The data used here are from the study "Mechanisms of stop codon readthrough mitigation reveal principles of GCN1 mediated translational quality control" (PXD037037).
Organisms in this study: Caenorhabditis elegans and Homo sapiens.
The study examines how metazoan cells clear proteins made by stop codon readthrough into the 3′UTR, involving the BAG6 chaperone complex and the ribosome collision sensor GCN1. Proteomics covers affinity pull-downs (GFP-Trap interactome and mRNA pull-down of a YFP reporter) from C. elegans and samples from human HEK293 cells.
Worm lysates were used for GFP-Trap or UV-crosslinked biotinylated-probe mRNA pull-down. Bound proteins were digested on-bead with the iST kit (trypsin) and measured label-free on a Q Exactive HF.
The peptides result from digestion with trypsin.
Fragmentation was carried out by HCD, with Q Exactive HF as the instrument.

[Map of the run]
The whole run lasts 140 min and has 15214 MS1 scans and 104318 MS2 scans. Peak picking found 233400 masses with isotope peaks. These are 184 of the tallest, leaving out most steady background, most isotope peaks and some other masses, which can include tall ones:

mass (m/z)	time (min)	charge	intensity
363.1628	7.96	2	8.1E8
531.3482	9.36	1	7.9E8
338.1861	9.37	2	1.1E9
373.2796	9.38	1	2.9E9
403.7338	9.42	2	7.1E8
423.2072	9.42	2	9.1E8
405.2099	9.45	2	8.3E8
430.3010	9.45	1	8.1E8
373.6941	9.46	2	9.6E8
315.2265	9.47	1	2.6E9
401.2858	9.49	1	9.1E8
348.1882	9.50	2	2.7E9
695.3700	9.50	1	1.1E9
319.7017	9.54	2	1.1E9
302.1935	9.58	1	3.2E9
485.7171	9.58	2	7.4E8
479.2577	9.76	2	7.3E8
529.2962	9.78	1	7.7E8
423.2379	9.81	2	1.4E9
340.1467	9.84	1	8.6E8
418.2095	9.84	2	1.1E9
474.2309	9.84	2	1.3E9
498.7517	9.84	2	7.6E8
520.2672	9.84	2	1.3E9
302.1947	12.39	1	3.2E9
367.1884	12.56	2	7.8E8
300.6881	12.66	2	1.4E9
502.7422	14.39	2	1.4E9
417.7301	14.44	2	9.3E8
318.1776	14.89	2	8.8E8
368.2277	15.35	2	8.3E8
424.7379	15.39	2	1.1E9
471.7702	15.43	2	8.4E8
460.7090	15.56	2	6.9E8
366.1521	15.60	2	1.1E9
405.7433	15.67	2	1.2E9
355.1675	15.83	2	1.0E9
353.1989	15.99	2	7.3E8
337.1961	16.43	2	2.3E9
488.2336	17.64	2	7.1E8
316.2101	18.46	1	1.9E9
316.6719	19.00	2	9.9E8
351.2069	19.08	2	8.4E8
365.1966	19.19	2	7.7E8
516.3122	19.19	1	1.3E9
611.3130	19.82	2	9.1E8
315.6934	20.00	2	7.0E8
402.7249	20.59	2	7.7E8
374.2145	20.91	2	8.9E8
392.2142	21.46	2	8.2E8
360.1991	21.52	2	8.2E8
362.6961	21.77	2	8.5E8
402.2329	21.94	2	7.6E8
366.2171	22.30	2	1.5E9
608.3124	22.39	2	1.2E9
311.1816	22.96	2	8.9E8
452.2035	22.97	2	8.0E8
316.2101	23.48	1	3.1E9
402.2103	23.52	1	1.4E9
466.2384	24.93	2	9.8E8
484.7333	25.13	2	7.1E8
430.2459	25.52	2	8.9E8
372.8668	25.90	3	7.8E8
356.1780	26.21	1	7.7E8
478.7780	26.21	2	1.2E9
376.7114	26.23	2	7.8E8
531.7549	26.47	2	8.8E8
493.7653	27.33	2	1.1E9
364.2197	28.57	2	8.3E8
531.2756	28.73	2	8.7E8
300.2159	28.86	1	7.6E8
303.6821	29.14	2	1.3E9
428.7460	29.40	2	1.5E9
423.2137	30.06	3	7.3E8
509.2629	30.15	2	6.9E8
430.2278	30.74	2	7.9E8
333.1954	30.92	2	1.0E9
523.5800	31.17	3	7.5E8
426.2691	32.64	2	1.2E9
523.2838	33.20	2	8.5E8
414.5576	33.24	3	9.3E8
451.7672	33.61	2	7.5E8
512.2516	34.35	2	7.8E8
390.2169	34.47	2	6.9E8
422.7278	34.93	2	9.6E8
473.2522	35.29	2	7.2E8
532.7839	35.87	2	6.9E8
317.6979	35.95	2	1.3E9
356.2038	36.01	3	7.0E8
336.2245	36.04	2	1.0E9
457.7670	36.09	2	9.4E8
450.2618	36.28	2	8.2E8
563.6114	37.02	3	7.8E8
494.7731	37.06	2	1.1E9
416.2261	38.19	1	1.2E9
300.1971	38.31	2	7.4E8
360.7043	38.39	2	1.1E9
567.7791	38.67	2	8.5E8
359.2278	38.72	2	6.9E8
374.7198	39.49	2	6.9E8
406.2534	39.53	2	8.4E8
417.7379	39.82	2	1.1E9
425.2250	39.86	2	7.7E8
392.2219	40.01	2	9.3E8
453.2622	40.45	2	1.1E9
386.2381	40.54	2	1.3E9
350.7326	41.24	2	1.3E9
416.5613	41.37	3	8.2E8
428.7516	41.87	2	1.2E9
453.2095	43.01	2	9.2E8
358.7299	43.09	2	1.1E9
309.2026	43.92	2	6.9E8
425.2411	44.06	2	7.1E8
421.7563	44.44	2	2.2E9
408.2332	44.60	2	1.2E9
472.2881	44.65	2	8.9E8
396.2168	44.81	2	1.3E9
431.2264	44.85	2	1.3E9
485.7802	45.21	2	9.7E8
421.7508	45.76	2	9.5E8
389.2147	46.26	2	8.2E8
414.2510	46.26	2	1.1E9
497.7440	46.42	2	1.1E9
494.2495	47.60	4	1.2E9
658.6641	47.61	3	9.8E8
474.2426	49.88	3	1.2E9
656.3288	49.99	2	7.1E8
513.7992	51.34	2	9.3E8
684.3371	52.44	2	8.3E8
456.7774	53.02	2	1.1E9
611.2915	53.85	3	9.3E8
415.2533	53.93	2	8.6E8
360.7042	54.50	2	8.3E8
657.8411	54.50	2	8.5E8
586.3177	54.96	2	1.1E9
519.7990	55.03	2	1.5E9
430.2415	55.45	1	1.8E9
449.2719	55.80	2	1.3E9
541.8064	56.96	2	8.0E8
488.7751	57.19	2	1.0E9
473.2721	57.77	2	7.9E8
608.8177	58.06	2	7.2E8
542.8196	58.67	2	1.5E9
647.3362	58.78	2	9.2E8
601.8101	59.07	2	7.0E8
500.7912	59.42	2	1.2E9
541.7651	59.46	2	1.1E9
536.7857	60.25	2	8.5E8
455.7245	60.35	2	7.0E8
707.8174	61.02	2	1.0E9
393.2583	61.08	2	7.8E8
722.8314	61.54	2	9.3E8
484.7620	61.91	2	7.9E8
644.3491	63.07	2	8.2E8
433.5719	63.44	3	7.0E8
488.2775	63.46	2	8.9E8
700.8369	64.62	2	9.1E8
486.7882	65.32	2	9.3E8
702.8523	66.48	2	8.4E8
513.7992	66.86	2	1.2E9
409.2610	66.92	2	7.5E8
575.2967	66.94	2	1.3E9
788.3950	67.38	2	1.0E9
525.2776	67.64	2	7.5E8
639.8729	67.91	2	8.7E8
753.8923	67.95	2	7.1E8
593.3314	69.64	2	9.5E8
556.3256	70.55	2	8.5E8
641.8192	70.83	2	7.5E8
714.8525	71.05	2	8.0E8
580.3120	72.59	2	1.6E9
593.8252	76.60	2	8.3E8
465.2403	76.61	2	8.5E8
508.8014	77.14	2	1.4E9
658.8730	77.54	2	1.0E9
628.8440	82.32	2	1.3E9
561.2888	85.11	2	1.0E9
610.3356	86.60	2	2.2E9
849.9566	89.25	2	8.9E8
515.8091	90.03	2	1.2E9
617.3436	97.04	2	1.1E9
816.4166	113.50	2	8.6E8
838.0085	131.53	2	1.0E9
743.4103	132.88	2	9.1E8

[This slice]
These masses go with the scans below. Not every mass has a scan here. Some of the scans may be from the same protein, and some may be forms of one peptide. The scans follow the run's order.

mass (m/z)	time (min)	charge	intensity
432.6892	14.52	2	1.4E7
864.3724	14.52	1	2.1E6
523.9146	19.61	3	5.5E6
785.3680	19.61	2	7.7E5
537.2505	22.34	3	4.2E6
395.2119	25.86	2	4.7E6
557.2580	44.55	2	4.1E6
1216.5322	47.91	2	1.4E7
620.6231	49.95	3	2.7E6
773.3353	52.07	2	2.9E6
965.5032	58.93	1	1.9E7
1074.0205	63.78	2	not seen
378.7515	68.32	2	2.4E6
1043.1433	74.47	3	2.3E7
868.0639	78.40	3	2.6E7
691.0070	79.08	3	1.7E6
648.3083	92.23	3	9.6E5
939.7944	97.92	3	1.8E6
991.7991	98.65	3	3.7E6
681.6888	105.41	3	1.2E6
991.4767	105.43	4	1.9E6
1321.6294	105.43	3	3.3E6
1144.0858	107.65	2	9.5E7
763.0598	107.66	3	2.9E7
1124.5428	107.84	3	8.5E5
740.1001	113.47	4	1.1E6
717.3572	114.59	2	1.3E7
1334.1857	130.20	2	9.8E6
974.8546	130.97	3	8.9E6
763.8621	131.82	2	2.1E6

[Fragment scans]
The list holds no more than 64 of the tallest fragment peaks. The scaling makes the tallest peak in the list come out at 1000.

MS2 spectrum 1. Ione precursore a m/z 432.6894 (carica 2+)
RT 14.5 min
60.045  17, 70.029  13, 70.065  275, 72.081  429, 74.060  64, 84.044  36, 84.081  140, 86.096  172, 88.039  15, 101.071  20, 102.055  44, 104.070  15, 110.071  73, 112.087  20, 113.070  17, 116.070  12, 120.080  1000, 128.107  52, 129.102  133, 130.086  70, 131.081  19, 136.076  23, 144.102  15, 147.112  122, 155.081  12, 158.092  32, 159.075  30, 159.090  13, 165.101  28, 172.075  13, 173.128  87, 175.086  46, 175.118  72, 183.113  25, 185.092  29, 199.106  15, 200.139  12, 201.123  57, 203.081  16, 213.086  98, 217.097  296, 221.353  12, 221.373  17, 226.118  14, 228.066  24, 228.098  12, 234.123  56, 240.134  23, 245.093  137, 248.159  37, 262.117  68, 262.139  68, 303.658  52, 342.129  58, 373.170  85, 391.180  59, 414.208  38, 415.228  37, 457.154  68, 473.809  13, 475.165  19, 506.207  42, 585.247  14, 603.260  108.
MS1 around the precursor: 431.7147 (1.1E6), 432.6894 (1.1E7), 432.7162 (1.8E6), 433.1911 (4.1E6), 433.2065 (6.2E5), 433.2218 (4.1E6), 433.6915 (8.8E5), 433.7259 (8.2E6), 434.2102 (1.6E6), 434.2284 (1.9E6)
Candidates, best first:
1. FNPDEDK (0.99)
Peak annotations: imm(F) 120.080, imm(P) 70.065, imm(K-NH3) 84.081, b2-NH3 245.093, y1-H2O 129.102, y1 147.112, y5 603.260, int PD 213.086, y3-H2O 373.170, y1-NH3 130.086, int PDED 457.154, b2 262.117, y2 262.139, y3 391.180, int PDE 342.129, a2 234.123, imm(E) 102.055, y4 506.207, imm(E-H2O) 84.044, int PD-CO 185.092, imm(D) 88.039, y5-H2O 585.247

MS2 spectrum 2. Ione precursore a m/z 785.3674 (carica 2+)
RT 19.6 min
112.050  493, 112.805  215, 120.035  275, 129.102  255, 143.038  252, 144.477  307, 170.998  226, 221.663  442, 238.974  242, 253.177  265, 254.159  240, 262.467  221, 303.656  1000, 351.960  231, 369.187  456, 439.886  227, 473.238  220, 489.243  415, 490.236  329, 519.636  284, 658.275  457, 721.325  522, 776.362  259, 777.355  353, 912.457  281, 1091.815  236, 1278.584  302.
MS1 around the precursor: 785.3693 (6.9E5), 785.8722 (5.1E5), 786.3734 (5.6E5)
Candidates, best first:
1. RPDSSDDRYVMTK (0.90)
Peak annotations: b6 658.275, b3 369.187, y7 912.457, prec-H2O^2 776.362, y1-H2O 129.102, b2 254.159

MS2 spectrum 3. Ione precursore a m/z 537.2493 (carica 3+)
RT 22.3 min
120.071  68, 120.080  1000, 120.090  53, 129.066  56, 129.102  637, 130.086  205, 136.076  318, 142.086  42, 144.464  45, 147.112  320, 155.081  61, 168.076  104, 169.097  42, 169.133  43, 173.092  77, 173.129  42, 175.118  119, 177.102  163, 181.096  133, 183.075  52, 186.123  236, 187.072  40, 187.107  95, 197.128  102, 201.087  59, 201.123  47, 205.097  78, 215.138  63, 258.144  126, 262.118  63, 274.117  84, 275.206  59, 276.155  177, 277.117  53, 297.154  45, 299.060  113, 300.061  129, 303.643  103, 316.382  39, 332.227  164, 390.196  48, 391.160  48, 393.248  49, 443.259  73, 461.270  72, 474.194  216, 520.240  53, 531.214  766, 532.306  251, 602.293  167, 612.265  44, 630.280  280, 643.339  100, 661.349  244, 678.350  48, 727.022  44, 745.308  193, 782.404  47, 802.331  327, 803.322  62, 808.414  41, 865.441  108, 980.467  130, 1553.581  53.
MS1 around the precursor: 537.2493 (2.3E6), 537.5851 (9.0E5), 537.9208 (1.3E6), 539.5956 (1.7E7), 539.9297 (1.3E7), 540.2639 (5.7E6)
Candidates, best first:
1. RDSDGVDGFEAEGKK (0.90)
Peak annotations: imm(F) 120.080, b5 531.214, y1-H2O 129.102, b8 802.331, y1 147.112, b6 630.280, y5 532.306, y6 661.349, int GK 186.123, b4 474.194, y1-NH3 130.086, b7 745.308, y3 332.227, int GF-CO 177.102, y9 980.467, y5-NH3^2 258.144, y8 865.441, y6-H2O 643.339, int GF 205.097, int EA-CO 173.092, y4-H2O 443.259, y4 461.270, int EA 201.087, y2 275.206, int FE 277.117, int EA-H2O 183.075, b6-H2O 612.265, y7 808.414, int EG 187.072

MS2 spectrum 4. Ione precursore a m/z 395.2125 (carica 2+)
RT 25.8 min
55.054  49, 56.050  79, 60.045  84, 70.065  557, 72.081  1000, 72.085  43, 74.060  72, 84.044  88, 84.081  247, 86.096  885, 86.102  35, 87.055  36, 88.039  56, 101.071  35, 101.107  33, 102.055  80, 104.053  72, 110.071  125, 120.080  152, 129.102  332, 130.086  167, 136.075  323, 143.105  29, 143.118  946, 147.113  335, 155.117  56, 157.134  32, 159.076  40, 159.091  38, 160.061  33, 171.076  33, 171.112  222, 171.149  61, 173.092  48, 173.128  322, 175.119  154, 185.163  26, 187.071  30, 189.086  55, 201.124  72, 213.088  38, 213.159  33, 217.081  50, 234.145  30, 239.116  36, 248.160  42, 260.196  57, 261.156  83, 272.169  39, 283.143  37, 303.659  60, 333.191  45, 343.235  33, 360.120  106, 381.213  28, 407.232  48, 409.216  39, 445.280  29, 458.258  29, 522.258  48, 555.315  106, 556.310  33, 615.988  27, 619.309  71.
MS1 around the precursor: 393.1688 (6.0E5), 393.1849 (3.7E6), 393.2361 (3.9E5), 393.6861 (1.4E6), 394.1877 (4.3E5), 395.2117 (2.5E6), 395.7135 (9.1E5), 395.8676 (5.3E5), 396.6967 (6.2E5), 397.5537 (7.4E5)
Candidates, best first:
1. AVPDM[Oxidation]LK (0.98)
Peak annotations: imm(V) 72.081, a2 143.118, imm(L/I) 86.096, imm(P) 70.065, y1 147.113, y1-H2O 129.102, imm(K-NH3) 84.081, b2 171.112, y1-NH3 130.086, int PDM[Oxidation] 360.120, y5-CH4SO 555.315, imm(M) 104.053, y5 619.309, y2 260.196, imm(D) 88.039, y3 407.232, y4 522.258, int PD 213.088, imm(K) 101.107, y3-CH4SO 343.235, y4-CH4SO 458.258

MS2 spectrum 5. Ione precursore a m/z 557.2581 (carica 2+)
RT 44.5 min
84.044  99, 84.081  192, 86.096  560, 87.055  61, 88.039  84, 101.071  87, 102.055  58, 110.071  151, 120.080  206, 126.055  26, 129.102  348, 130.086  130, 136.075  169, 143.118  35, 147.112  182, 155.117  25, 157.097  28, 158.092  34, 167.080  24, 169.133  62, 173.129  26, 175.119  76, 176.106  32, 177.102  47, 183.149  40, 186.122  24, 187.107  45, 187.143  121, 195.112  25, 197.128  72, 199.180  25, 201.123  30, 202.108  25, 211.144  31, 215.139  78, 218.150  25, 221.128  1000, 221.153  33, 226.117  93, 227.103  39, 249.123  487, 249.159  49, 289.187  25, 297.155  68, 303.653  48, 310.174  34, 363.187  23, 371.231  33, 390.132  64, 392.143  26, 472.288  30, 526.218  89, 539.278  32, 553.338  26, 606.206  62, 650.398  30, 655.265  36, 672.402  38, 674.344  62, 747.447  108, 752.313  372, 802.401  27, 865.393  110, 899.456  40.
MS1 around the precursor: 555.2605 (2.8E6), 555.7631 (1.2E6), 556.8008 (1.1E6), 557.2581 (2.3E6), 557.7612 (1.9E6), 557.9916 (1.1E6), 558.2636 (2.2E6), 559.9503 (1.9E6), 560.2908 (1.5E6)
Candidates, best first:
1. TFLPEM[Dioxidation]SEK (0.90)
Peak annotations: a2 221.128, imm(L/I) 86.096, b2 249.123, y6 752.313, y1-H2O 129.102, imm(F) 120.080, imm(K-NH3) 84.081, y1 147.112, y1-NH3 130.086, y7 865.393, imm(E-H2O) 84.044, y4 526.218, int PEM[Dioxidation] 390.132, int PEM[Dioxidation]SE 606.206, imm(E) 102.055, int LP-CO 183.149, int PE 227.103, y5 655.265, int LP 211.144, y3 363.187

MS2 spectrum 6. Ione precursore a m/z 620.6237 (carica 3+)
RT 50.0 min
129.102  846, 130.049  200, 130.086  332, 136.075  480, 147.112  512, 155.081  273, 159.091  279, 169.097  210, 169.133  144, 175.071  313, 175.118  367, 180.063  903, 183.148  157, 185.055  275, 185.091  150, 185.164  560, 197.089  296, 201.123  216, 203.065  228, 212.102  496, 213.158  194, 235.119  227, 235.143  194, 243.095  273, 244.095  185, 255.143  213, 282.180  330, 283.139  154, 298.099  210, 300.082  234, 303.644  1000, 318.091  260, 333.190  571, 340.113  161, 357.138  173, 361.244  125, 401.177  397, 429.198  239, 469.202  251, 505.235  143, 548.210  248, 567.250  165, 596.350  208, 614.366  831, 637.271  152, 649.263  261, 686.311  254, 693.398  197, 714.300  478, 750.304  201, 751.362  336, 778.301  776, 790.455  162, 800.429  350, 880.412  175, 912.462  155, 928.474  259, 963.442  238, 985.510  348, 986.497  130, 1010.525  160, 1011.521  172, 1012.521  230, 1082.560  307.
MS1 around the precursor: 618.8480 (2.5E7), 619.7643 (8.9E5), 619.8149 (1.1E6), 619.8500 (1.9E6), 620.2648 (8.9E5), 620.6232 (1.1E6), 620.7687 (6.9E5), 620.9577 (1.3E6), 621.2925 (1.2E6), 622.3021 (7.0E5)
Candidates, best first:
1. REDM[Oxidation]TEPGGAGEPALWK (0.99)
Peak annotations: y1-H2O 129.102, y5 614.366, b6 778.301, y2 333.190, y1 147.112, int PGG 212.102, b6-CH4SO 714.300, b3 401.177, y7 800.429, y10 985.510, y1-NH3 130.086, int PAL 282.180, y11 1082.560, imm(W) 159.091, b5 649.263, y9 928.474, int PGGAGE 469.202, b4 548.210, a6 750.304, int PGGA 283.139

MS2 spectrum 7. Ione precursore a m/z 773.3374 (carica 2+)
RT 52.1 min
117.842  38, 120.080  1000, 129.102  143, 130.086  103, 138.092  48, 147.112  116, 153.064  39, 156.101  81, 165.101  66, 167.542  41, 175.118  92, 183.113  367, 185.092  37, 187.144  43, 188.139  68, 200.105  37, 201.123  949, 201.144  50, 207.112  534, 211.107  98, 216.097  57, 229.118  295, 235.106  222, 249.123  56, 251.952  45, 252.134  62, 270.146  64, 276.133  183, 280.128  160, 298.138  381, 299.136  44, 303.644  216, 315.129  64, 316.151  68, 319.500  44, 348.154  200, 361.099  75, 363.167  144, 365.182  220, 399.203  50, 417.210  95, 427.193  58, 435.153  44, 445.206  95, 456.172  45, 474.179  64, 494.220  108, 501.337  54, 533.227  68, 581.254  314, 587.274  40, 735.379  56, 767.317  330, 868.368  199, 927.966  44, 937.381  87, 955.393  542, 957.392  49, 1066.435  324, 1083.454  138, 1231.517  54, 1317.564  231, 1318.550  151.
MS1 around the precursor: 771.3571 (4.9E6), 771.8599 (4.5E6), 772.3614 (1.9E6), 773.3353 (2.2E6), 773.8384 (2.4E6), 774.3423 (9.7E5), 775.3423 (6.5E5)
Candidates, best first:
1. EVSFQSTGESEW[Dioxidation]K (0.90)
Peak annotations: imm(F) 120.080, a2 201.123, y8 955.393, int SF-CO 207.112, b3-H2O 298.138, y6 767.317, y9-NH3 1066.435, y4 581.254, b2 229.118, y11 1317.564, int SF 235.106, y2 365.182, y2-NH3 348.154, y7 868.368, int FQ 276.133, int SFQ 363.167, y1-H2O 129.102, y9 1083.454, y1 147.112, y3 494.220, y1-NH3 130.086, b2-H2O 211.107, b4-H2O 445.206, y8-H2O 937.381, y9-H2O^2 533.227, b3 316.151, int QS 216.097, int SEW[Dioxidation] 435.153

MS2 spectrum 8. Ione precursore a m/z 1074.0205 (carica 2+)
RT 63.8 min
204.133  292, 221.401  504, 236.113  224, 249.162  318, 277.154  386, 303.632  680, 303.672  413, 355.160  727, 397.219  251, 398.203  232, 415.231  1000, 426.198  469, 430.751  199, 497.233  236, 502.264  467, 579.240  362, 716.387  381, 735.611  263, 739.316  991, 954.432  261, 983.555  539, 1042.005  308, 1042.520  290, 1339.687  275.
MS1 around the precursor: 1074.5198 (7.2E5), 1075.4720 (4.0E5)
Candidates, best first:
1. YIAEPSMHSM[Oxidation]PAVTLSPNGK picked at isotope +1 (0.60)
2. YIAEPSM[Oxidation]HSMPAVTLSPNGK picked at isotope +1 (0.30)
Peak annotations for the leading candidate: y4 415.231, y10 983.555, y5 502.264, b2 277.154, y7 716.387, a2 249.162, y2 204.133, y4-H2O 397.219, y4-NH3 398.203

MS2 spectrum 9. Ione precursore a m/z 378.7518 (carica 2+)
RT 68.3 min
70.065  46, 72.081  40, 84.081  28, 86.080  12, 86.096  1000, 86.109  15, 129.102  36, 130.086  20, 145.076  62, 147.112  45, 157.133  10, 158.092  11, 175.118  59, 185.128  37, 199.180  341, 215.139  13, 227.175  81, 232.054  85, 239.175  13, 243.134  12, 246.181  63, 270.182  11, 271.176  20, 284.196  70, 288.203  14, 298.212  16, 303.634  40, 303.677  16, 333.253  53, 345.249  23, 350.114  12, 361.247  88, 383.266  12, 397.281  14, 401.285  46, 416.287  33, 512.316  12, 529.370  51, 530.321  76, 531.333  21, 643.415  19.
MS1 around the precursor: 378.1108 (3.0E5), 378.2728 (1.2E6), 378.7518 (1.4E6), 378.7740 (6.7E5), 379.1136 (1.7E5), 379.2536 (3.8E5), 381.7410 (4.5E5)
Candidates, best first:
1. LLGLNVK (0.80)
2. LLAIQAK (0.15)
Peak annotations for the leading candidate: imm(L/I) 86.096, a2 199.180, b2 227.175, b3 284.196, y2 246.181, y1 147.112, imm(V) 72.081, y1-H2O 129.102, imm(K-NH3) 84.081, y1-NH3 130.086, y6 643.415, b4 397.281

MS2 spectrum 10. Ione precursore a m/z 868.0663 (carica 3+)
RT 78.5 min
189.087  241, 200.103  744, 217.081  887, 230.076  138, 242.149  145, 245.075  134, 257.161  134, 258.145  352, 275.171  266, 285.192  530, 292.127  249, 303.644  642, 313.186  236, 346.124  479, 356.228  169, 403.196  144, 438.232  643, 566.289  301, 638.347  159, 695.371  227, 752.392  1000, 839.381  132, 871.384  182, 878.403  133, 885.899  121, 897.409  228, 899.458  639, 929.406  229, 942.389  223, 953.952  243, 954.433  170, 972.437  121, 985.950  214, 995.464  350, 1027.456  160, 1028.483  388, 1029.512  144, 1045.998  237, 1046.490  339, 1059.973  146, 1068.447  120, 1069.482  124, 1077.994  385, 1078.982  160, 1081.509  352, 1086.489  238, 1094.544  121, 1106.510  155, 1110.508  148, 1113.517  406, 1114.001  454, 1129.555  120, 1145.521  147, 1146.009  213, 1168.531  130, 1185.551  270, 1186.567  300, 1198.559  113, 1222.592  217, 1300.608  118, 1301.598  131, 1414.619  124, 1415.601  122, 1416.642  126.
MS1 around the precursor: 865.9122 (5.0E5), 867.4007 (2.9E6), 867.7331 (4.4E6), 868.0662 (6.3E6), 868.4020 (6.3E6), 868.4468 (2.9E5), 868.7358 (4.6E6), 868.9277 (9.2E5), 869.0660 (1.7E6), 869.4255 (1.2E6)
Candidates, best first:
1. AAGLATM[Oxidation]ISTMRPDIDNM[Oxidation]DEYVR (0.85)
Peak annotations: b3 200.103, a4 285.192, b11-H2O 1046.490, y4 566.289, y16-CH4SO^2 953.952, b4 313.186, y15^2 929.406, y15-CH4SO^2 897.409, y7 942.389, y16^2 985.950, y9-CH4SO 1106.510, y19^2 1145.521, y2-NH3 257.161, y7-CH4SO 878.403, prec^2 1301.598, y14^2 885.899

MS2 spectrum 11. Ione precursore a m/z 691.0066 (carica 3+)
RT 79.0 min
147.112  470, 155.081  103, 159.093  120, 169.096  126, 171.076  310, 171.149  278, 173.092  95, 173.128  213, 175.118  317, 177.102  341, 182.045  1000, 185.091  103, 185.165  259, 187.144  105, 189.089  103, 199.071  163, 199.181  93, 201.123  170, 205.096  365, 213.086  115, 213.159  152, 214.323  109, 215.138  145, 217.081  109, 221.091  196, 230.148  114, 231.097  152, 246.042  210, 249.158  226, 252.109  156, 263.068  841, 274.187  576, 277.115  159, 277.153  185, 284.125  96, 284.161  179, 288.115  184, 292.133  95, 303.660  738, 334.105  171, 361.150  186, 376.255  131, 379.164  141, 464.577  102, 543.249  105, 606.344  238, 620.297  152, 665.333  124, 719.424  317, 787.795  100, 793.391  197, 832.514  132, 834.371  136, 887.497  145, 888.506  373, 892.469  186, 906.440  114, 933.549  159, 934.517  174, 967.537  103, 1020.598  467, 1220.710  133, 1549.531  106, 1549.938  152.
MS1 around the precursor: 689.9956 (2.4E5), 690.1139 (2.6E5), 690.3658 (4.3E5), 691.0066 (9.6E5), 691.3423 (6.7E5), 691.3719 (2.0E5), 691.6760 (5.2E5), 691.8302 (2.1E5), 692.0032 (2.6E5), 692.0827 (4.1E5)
Candidates, best first:
1. DM[Oxidation]ATETDASLSTLLTETKK (0.99)
Peak annotations: b2 263.068, y1 147.112, y9 1020.598, y6 719.424, y5 606.344, b3 334.105, b2-CH4SO 199.071, y8 933.549, y11 1220.710, y7 832.514, y3 376.255

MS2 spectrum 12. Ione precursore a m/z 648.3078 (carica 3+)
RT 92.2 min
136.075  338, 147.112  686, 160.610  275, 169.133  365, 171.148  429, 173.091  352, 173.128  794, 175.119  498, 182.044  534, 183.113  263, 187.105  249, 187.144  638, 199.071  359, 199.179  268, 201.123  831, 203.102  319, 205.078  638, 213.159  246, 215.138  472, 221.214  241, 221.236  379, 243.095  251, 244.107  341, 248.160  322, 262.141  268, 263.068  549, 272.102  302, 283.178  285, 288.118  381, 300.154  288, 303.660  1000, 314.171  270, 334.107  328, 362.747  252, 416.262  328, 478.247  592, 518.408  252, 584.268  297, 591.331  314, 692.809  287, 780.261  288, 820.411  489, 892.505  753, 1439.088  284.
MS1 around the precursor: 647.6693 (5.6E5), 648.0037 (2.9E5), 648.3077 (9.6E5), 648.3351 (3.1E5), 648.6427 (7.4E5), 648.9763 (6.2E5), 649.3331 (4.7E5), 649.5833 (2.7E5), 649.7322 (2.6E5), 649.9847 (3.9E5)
Relative to scan 11, the neutral mass is about 128.10 Da lighter. Shared peaks include that scan's b2, b3 and y1. Shifted by that mass: scan 11's y3 to 248.160 (y2 here), y5 to 478.247 (y4 here), y6 to 591.331 (y5 here), y9 to 892.505 (y8 here).
Candidates, best first:
1. DM[Oxidation]ATETDASLSTLLTETK (0.90)
Peak annotations: y8 892.505, y1 147.112, y4 478.247, b2 263.068, int TDA 288.118, b2-CH4SO 199.071, b3 334.107, y2 248.160, y5 591.331, b7 780.261

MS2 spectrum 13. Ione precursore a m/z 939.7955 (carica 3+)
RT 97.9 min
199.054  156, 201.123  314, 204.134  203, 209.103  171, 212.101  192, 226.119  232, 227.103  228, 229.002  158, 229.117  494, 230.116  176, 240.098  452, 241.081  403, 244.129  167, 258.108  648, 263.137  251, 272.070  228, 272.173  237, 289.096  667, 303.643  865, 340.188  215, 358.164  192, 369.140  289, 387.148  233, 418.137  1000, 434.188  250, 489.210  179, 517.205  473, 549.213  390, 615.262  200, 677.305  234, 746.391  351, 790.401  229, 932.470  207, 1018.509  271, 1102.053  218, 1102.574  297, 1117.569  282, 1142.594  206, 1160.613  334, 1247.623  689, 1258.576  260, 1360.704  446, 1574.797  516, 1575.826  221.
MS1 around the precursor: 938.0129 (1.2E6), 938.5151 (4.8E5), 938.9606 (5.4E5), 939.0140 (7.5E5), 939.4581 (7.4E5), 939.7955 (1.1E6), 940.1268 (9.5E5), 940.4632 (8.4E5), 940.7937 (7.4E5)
Candidates, best first:
1. VEEQEPELTSTPNFVVEVIKN[Deamidated]DDGK (0.98)
Peak annotations: y14 1574.797, b2 229.117, y5 549.213, a2 201.123, int EEQ-H2O 369.140, y10 1117.569, y9 1018.509, y4 434.188, y6 677.305, int EEQ 387.148, y7 790.401, y20^2 1102.053, int PEL 340.188, y17^2 932.470, y2 204.134, b5 615.262, b3 358.164

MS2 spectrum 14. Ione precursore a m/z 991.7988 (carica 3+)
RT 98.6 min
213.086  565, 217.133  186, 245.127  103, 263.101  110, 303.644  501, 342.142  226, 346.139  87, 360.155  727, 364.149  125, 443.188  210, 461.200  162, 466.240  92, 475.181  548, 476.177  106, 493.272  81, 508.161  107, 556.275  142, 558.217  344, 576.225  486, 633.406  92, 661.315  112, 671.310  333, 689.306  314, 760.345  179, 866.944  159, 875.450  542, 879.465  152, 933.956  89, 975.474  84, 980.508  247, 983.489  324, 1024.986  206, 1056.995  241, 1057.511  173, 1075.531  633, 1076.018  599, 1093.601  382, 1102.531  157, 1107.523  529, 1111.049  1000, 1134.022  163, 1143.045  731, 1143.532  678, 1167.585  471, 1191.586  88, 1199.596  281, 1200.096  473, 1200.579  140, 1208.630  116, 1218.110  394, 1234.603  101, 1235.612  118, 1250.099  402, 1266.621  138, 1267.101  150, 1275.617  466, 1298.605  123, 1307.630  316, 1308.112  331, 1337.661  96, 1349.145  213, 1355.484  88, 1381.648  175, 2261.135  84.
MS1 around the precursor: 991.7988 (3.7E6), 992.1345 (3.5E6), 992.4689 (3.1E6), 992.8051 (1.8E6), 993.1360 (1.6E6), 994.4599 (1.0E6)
Candidates, best first:
1. DPFDTLATM[Oxidation]TDQQREDITSSAQFALR (0.99)
Peak annotations: y20-CH4SO^2 1111.049, y20^2 1143.045, b3 360.155, y19-CH4SO^2 1075.531, b2 213.086, b4 475.181, y15^2 875.450, y19^2 1107.523, b5 576.225, y21^2 isotope 1200.096, y21-CH4SO^2 1167.585, y23-CH4SO^2 1275.617, y22^2 1250.099, y22-CH4SO^2 1218.110, y10 1093.601, b5-H2O 558.217, b6-H2O 671.310, y17^2 983.489, y23^2 1307.630, b6 689.306, y21^2 1199.596, y9 980.508, y18^2 1056.995, b3-H2O 342.142, int PF-CO 217.133, b7 760.345, y20-H2O^2 1134.022, int PFDT 461.200, y15-NH3^2 866.944, y8 879.465, int FDT 364.149, y23-H2O^2 1298.605, y11 1208.630, a6 661.315, int FD 263.101, int PF 245.127, y12 1337.661, y11-NH3 1191.586, int FDT-H2O 346.139

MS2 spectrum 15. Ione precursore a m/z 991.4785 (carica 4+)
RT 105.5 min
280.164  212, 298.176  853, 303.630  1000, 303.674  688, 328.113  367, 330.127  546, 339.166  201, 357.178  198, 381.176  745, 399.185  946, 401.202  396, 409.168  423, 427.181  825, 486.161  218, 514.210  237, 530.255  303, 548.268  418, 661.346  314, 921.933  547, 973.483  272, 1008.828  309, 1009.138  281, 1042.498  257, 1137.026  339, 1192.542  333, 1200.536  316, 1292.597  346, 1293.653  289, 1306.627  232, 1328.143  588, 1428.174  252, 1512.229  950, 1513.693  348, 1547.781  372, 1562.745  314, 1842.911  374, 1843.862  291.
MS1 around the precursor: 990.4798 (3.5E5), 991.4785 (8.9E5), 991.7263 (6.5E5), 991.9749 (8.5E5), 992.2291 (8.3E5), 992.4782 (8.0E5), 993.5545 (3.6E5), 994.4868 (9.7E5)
Candidates, best first:
1. [Gln->pyro-Glu]-QDTVSEPVTPASLAALQSDVQPVGHDYVEEVRNDEGK (0.90)
Peak annotations: y28^2 1512.229, a4 399.185, int PVT 298.176, b4 427.181, y24^2 1328.143, y16^2 921.933, b4-H2O 409.168, b3 328.113, y23^2 1292.597, y21^2 1200.536, y29^2 1562.745, y26^2 1428.174, b5 514.210, int PVT-H2O 280.164

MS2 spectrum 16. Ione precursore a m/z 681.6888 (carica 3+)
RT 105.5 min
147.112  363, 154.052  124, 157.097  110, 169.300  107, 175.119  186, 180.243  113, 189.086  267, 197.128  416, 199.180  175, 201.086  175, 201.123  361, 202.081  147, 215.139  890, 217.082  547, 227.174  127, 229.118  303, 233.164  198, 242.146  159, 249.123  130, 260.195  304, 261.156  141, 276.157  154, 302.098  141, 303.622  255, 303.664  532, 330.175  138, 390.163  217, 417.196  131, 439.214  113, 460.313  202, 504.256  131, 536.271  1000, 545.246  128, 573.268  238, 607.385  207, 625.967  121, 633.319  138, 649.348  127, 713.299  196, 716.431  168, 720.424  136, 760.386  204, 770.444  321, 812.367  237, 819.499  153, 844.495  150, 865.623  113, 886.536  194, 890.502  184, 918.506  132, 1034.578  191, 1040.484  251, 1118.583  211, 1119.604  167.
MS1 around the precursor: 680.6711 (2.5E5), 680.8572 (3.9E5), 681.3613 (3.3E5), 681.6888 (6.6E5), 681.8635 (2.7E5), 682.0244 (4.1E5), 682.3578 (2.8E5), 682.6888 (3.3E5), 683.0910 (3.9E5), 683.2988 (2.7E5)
Candidates, best first:
1. NM[Oxidation]GAHSVVLDLLQIPYEK (0.99)
Peak annotations: y4 536.271, y1 147.112, b10 1040.484, b8 812.367, int PYE 390.163, y9 1118.583, y6-NH3 760.386, b7 713.299, y7 890.502, y2 276.157, y5 649.348, y3 439.214

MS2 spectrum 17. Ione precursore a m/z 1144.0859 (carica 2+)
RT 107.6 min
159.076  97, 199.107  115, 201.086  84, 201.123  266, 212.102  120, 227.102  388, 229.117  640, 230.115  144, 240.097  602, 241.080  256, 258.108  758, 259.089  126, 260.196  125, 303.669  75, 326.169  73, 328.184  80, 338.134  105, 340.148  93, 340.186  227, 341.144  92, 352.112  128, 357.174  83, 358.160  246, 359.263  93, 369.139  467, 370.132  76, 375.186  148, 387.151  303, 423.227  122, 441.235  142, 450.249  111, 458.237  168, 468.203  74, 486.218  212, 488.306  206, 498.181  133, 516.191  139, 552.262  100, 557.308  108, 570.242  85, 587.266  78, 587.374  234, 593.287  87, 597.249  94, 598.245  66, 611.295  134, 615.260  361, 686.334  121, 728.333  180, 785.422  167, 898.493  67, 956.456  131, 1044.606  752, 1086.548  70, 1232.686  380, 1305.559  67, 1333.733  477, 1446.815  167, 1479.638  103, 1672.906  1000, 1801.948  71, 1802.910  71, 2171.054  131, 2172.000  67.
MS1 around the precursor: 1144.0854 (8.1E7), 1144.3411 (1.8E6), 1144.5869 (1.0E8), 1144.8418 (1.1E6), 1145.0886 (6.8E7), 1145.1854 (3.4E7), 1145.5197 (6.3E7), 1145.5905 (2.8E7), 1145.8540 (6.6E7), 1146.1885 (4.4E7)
Compared with scan 13, this peptide measures about 530.21 Da lighter. Recurring here: that scan's b2, b3 and b5. Moved by the same mass: that scan's y7 to 260.196 (y2 here), y9 to 488.306 (y4 here), y10 to 587.374 (y5 here), y14 to 1044.606 (y9 here).
Candidates, best first:
1. VEEQEPELTSTPNFVVEVIK (0.99)
Peak annotations: y15 1672.906, int EQ 258.108, y9 1044.606, b2 229.117, int EQ-H2O 240.097, y12 1333.733, int EEQ-H2O 369.139, int EP 227.102, y11 1232.686, b5 615.260, int EEQ 387.151, a2 201.123, b3 358.160, y5 587.374, int PEL 340.186, b4 486.218, y4 488.306, int PNFV 458.237, y13 1446.815, int EQ-CO 230.115, int PELT 441.235, int EEQE 516.191, y19-NH3 2171.054, y2 260.196, int PN 212.102, int TP 199.107, int PNFVV 557.308, b5-H2O 597.249, y3 359.263, b3-H2O 340.148, int VVE 328.184, a5 587.266, b4-H2O 468.203, y16 1801.948

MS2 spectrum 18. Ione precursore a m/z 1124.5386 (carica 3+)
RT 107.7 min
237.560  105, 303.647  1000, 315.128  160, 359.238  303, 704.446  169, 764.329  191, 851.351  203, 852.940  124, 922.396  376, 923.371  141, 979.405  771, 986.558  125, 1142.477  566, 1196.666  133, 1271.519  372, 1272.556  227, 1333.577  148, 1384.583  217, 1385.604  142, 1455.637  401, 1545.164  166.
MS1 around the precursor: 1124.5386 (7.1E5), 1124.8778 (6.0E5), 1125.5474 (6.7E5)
Candidates, best first: unknown

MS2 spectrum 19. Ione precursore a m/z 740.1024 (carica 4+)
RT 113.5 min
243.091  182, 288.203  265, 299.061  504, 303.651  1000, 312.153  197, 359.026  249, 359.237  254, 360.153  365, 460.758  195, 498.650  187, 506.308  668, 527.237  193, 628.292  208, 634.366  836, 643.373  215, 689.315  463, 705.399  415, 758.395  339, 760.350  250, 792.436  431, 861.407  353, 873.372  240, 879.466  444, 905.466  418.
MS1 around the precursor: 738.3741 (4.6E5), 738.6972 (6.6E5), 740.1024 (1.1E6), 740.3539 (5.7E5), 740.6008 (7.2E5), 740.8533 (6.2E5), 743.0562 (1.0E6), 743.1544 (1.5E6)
Relative to scan 14, the neutral mass is about 15.99 Da lighter. Shared peaks include that scan's b3, b6, b7 and y8.
Candidates, best first:
1. DPFDTLATMTDQQREDITSSAQFALR (0.90)
Peak annotations: y5 634.366, y4 506.308, b6 689.315, y8 879.466, y7 792.436, y6 705.399, b3 360.153, b8 861.407, y2 288.203, y3 359.237, b7 760.350

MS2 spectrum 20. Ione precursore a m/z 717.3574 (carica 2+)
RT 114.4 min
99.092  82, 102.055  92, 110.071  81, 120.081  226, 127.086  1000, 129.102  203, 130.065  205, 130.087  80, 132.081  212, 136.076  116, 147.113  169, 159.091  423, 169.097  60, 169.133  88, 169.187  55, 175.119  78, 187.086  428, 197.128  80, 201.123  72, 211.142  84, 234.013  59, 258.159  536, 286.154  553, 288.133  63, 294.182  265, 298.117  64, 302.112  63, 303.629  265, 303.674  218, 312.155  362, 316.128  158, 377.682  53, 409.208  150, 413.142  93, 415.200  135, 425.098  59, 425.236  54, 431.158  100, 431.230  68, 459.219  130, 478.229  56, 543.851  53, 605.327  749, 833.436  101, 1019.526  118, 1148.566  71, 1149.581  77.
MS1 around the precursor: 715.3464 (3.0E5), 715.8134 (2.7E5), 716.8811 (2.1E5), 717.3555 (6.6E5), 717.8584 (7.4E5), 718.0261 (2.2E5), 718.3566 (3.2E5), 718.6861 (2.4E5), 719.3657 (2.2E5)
Candidates, best first:
1. VWEWDIPVDFK (0.99)
Peak annotations: y5 605.327, b2 286.154, a2 258.159, imm(W) 159.091, int PVD 312.155, y2 294.182, imm(F) 120.081, y1-H2O 129.102, y1 147.113, int WE 316.128, y3 409.208, b3 415.200, y8 1019.526, y7 833.436, int EWD 431.158, imm(E) 102.055, int PV-CO 169.133, y1-NH3 130.087, int PV 197.128, y9 1148.566, int WE-H2O 298.117, int WD 302.112, int WE-CO 288.133

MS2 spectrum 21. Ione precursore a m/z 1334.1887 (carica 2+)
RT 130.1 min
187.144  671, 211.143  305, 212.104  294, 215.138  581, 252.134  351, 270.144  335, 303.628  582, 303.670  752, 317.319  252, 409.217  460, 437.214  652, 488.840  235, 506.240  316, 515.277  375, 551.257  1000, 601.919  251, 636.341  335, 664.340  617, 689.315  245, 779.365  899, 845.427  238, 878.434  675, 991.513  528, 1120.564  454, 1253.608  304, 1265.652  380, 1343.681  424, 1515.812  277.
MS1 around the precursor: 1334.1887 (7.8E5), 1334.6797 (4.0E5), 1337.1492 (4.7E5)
Candidates, best first:
1. LM[Oxidation]LHMHVDRDPQESVVPVRYAR picked at isotope +3 (0.15)
2. LMLHM[Oxidation]HVDRDPQESVVPVRYAR picked at isotope +3 (0.15)
Peak annotations for the leading candidate: b6 779.365, b7 878.434, y3 409.217, y13 1515.812

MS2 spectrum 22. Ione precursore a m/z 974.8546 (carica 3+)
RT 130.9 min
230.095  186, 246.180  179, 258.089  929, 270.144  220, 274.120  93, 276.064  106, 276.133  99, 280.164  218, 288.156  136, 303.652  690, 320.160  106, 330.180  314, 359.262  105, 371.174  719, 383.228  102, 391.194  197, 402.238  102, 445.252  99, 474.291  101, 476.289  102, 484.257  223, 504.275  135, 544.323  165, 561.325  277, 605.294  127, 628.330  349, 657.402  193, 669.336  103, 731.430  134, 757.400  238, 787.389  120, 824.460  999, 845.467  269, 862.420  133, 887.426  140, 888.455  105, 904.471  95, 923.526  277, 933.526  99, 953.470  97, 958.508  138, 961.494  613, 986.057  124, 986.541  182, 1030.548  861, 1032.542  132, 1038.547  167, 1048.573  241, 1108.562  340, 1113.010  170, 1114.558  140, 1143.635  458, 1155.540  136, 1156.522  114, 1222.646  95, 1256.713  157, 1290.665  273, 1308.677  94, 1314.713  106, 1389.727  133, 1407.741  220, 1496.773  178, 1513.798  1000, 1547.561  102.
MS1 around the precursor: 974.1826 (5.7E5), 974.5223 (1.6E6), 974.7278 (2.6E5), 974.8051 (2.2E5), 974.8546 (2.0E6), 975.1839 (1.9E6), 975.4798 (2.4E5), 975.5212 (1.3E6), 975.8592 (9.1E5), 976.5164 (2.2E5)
Candidates, best first:
1. SVTIC[Carbamidomethyl]DYLPPHLVIYIDVPVPEVQR (0.90)
Peak annotations: y7 824.460, y5 628.330, y8 923.526, b3-H2O 270.144, y9 1038.547, b3 288.156, y17^2 986.057, y11 1314.713, b4-H2O 383.228, y3 402.238

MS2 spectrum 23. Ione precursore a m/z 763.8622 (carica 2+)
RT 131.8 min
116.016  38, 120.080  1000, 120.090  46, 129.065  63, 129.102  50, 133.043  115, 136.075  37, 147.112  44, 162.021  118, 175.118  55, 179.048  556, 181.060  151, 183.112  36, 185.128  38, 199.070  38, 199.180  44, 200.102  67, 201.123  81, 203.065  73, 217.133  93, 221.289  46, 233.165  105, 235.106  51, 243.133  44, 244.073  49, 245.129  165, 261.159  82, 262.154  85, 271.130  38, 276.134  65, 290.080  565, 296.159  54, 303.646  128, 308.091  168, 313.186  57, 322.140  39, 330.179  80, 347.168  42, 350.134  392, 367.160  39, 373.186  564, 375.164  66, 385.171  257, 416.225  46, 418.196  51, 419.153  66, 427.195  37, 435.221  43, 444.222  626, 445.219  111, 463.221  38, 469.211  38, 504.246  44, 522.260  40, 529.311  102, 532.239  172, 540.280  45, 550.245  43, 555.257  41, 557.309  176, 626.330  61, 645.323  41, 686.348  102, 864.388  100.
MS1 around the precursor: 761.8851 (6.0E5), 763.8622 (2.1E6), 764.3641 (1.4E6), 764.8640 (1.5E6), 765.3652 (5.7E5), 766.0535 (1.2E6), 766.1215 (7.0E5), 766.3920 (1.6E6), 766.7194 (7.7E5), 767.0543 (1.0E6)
Candidates, best first:
1. SDFLSLPFQAIEC[Carbamidomethyl] (0.99)
Peak annotations: imm(F) 120.080, int PFQA 444.222, y2-H2O 290.080, int PFQ 373.186, y1 179.048, b3 350.134, int PFQAI 557.309, b5-H2O 532.239, y2 308.091, int PF 245.129, imm(C(cam)) 133.043, int FL-CO 233.165, int PFQAIE 686.348, y7 864.388, int PF-CO 217.133, int FL 261.159, int LS 201.123, b2 203.065, int QA 200.102, int FQ 276.134, int QAI 313.186, int IE 243.133, a4 435.221, b5 550.245, int FQA 347.168, b6-H2O 645.323, a3 322.140, b4 463.221, int AI 185.128, int LS-H2O 183.112

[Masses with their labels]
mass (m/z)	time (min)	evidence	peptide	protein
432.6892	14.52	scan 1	FNPDEDK	CDC40
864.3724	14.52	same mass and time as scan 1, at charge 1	FNPDEDK	CDC40
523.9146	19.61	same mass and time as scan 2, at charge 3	RPDSSDDRYVMTK	ZFR
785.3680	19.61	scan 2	RPDSSDDRYVMTK	ZFR
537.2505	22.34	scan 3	RDSDGVDGFEAEGKK	ZFR
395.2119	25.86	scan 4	AVPDM[Oxidation]LK	TDRKH
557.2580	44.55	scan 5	TFLPEM[Dioxidation]SEK	NDUFA10
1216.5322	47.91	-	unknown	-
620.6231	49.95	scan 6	REDM[Oxidation]TEPGGAGEPALWK	TDRKH
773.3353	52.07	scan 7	EVSFQSTGESEW[Dioxidation]K	C1QBP
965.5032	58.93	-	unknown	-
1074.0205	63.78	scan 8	YIAEPSMHSM[Oxidation]PAVTLSPNGK picked at isotope +1 (site uncertain)	CDC40
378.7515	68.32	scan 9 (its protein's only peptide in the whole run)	LLGLNVK (uncertain)	F54D1.6, if the peptide is right (rests on one peptide)
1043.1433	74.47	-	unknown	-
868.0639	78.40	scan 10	AAGLATM[Oxidation]ISTMRPDIDNM[Oxidation]DEYVR	SF3B1
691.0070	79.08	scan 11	DM[Oxidation]ATETDASLSTLLTETKK	TDRKH
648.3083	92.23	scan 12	DM[Oxidation]ATETDASLSTLLTETK	TDRKH
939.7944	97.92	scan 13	VEEQEPELTSTPNFVVEVIKN[Deamidated]DDGK	C1QBP
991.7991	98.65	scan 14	DPFDTLATM[Oxidation]TDQQREDITSSAQFALR	ZFR
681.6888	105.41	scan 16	NM[Oxidation]GAHSVVLDLLQIPYEK	ITPR2
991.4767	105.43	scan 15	[Gln->pyro-Glu]-QDTVSEPVTPASLAALQSDVQPVGHDYVEEVRNDEGK	ZFR
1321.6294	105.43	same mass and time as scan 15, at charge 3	[Gln->pyro-Glu]-QDTVSEPVTPASLAALQSDVQPVGHDYVEEVRNDEGK	ZFR
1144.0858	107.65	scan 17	VEEQEPELTSTPNFVVEVIK	C1QBP
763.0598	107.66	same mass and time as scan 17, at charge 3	VEEQEPELTSTPNFVVEVIK	C1QBP
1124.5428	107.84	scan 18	unknown	-
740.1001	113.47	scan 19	DPFDTLATMTDQQREDITSSAQFALR	ZFR
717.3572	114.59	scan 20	VWEWDIPVDFK	CDC40
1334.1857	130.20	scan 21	LM[Oxidation]LHMHVDRDPQESVVPVRYAR picked at isotope +3 (only a guess)	ITPR2, if the peptide is right
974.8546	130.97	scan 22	SVTIC[Carbamidomethyl]DYLPPHLVIYIDVPVPEVQR	NDUFA10
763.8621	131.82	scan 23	SDFLSLPFQAIEC[Carbamidomethyl]	TDRKH

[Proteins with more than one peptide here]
- Scans 1, 8 and 20: 3 peptides of Pre-mRNA-processing factor 17 (CDC40, O60508, Homo sapiens). These scans cover residues 381-387 and 444-474 of its 579 residues.
- Scans 2, 3, 14, 15 and 19: 4 peptides of Zinc finger RNA-binding protein (ZFR, Q96KR1, Homo sapiens). These scans cover residues 542-578, 718-730, 994-1019 and 1052-1066 of its 1074 residues.
- Scans 4, 6, 11, 12 and 23: 5 peptides of Tudor and KH domain-containing protein (TDRKH, Q9Y2W6, Homo sapiens). These scans cover residues 222-238, 407-419 and 504-529 of its 561 residues.
- Scans 5 and 22: 2 peptides of NADH dehydrogenase [ubiquinone] 1 alpha subcomplex subunit 10, mitochondrial (NDUFA10, O95299, Homo sapiens). These scans cover residues 192-216 and 244-252 of its 355 residues.
- Scans 7, 13 and 17: 3 peptides of Complement component 1 Q subcomponent-binding protein, mitochondrial (C1QBP, Q07021, Homo sapiens). These scans cover residues 155-179 and 208-220 of its 282 residues.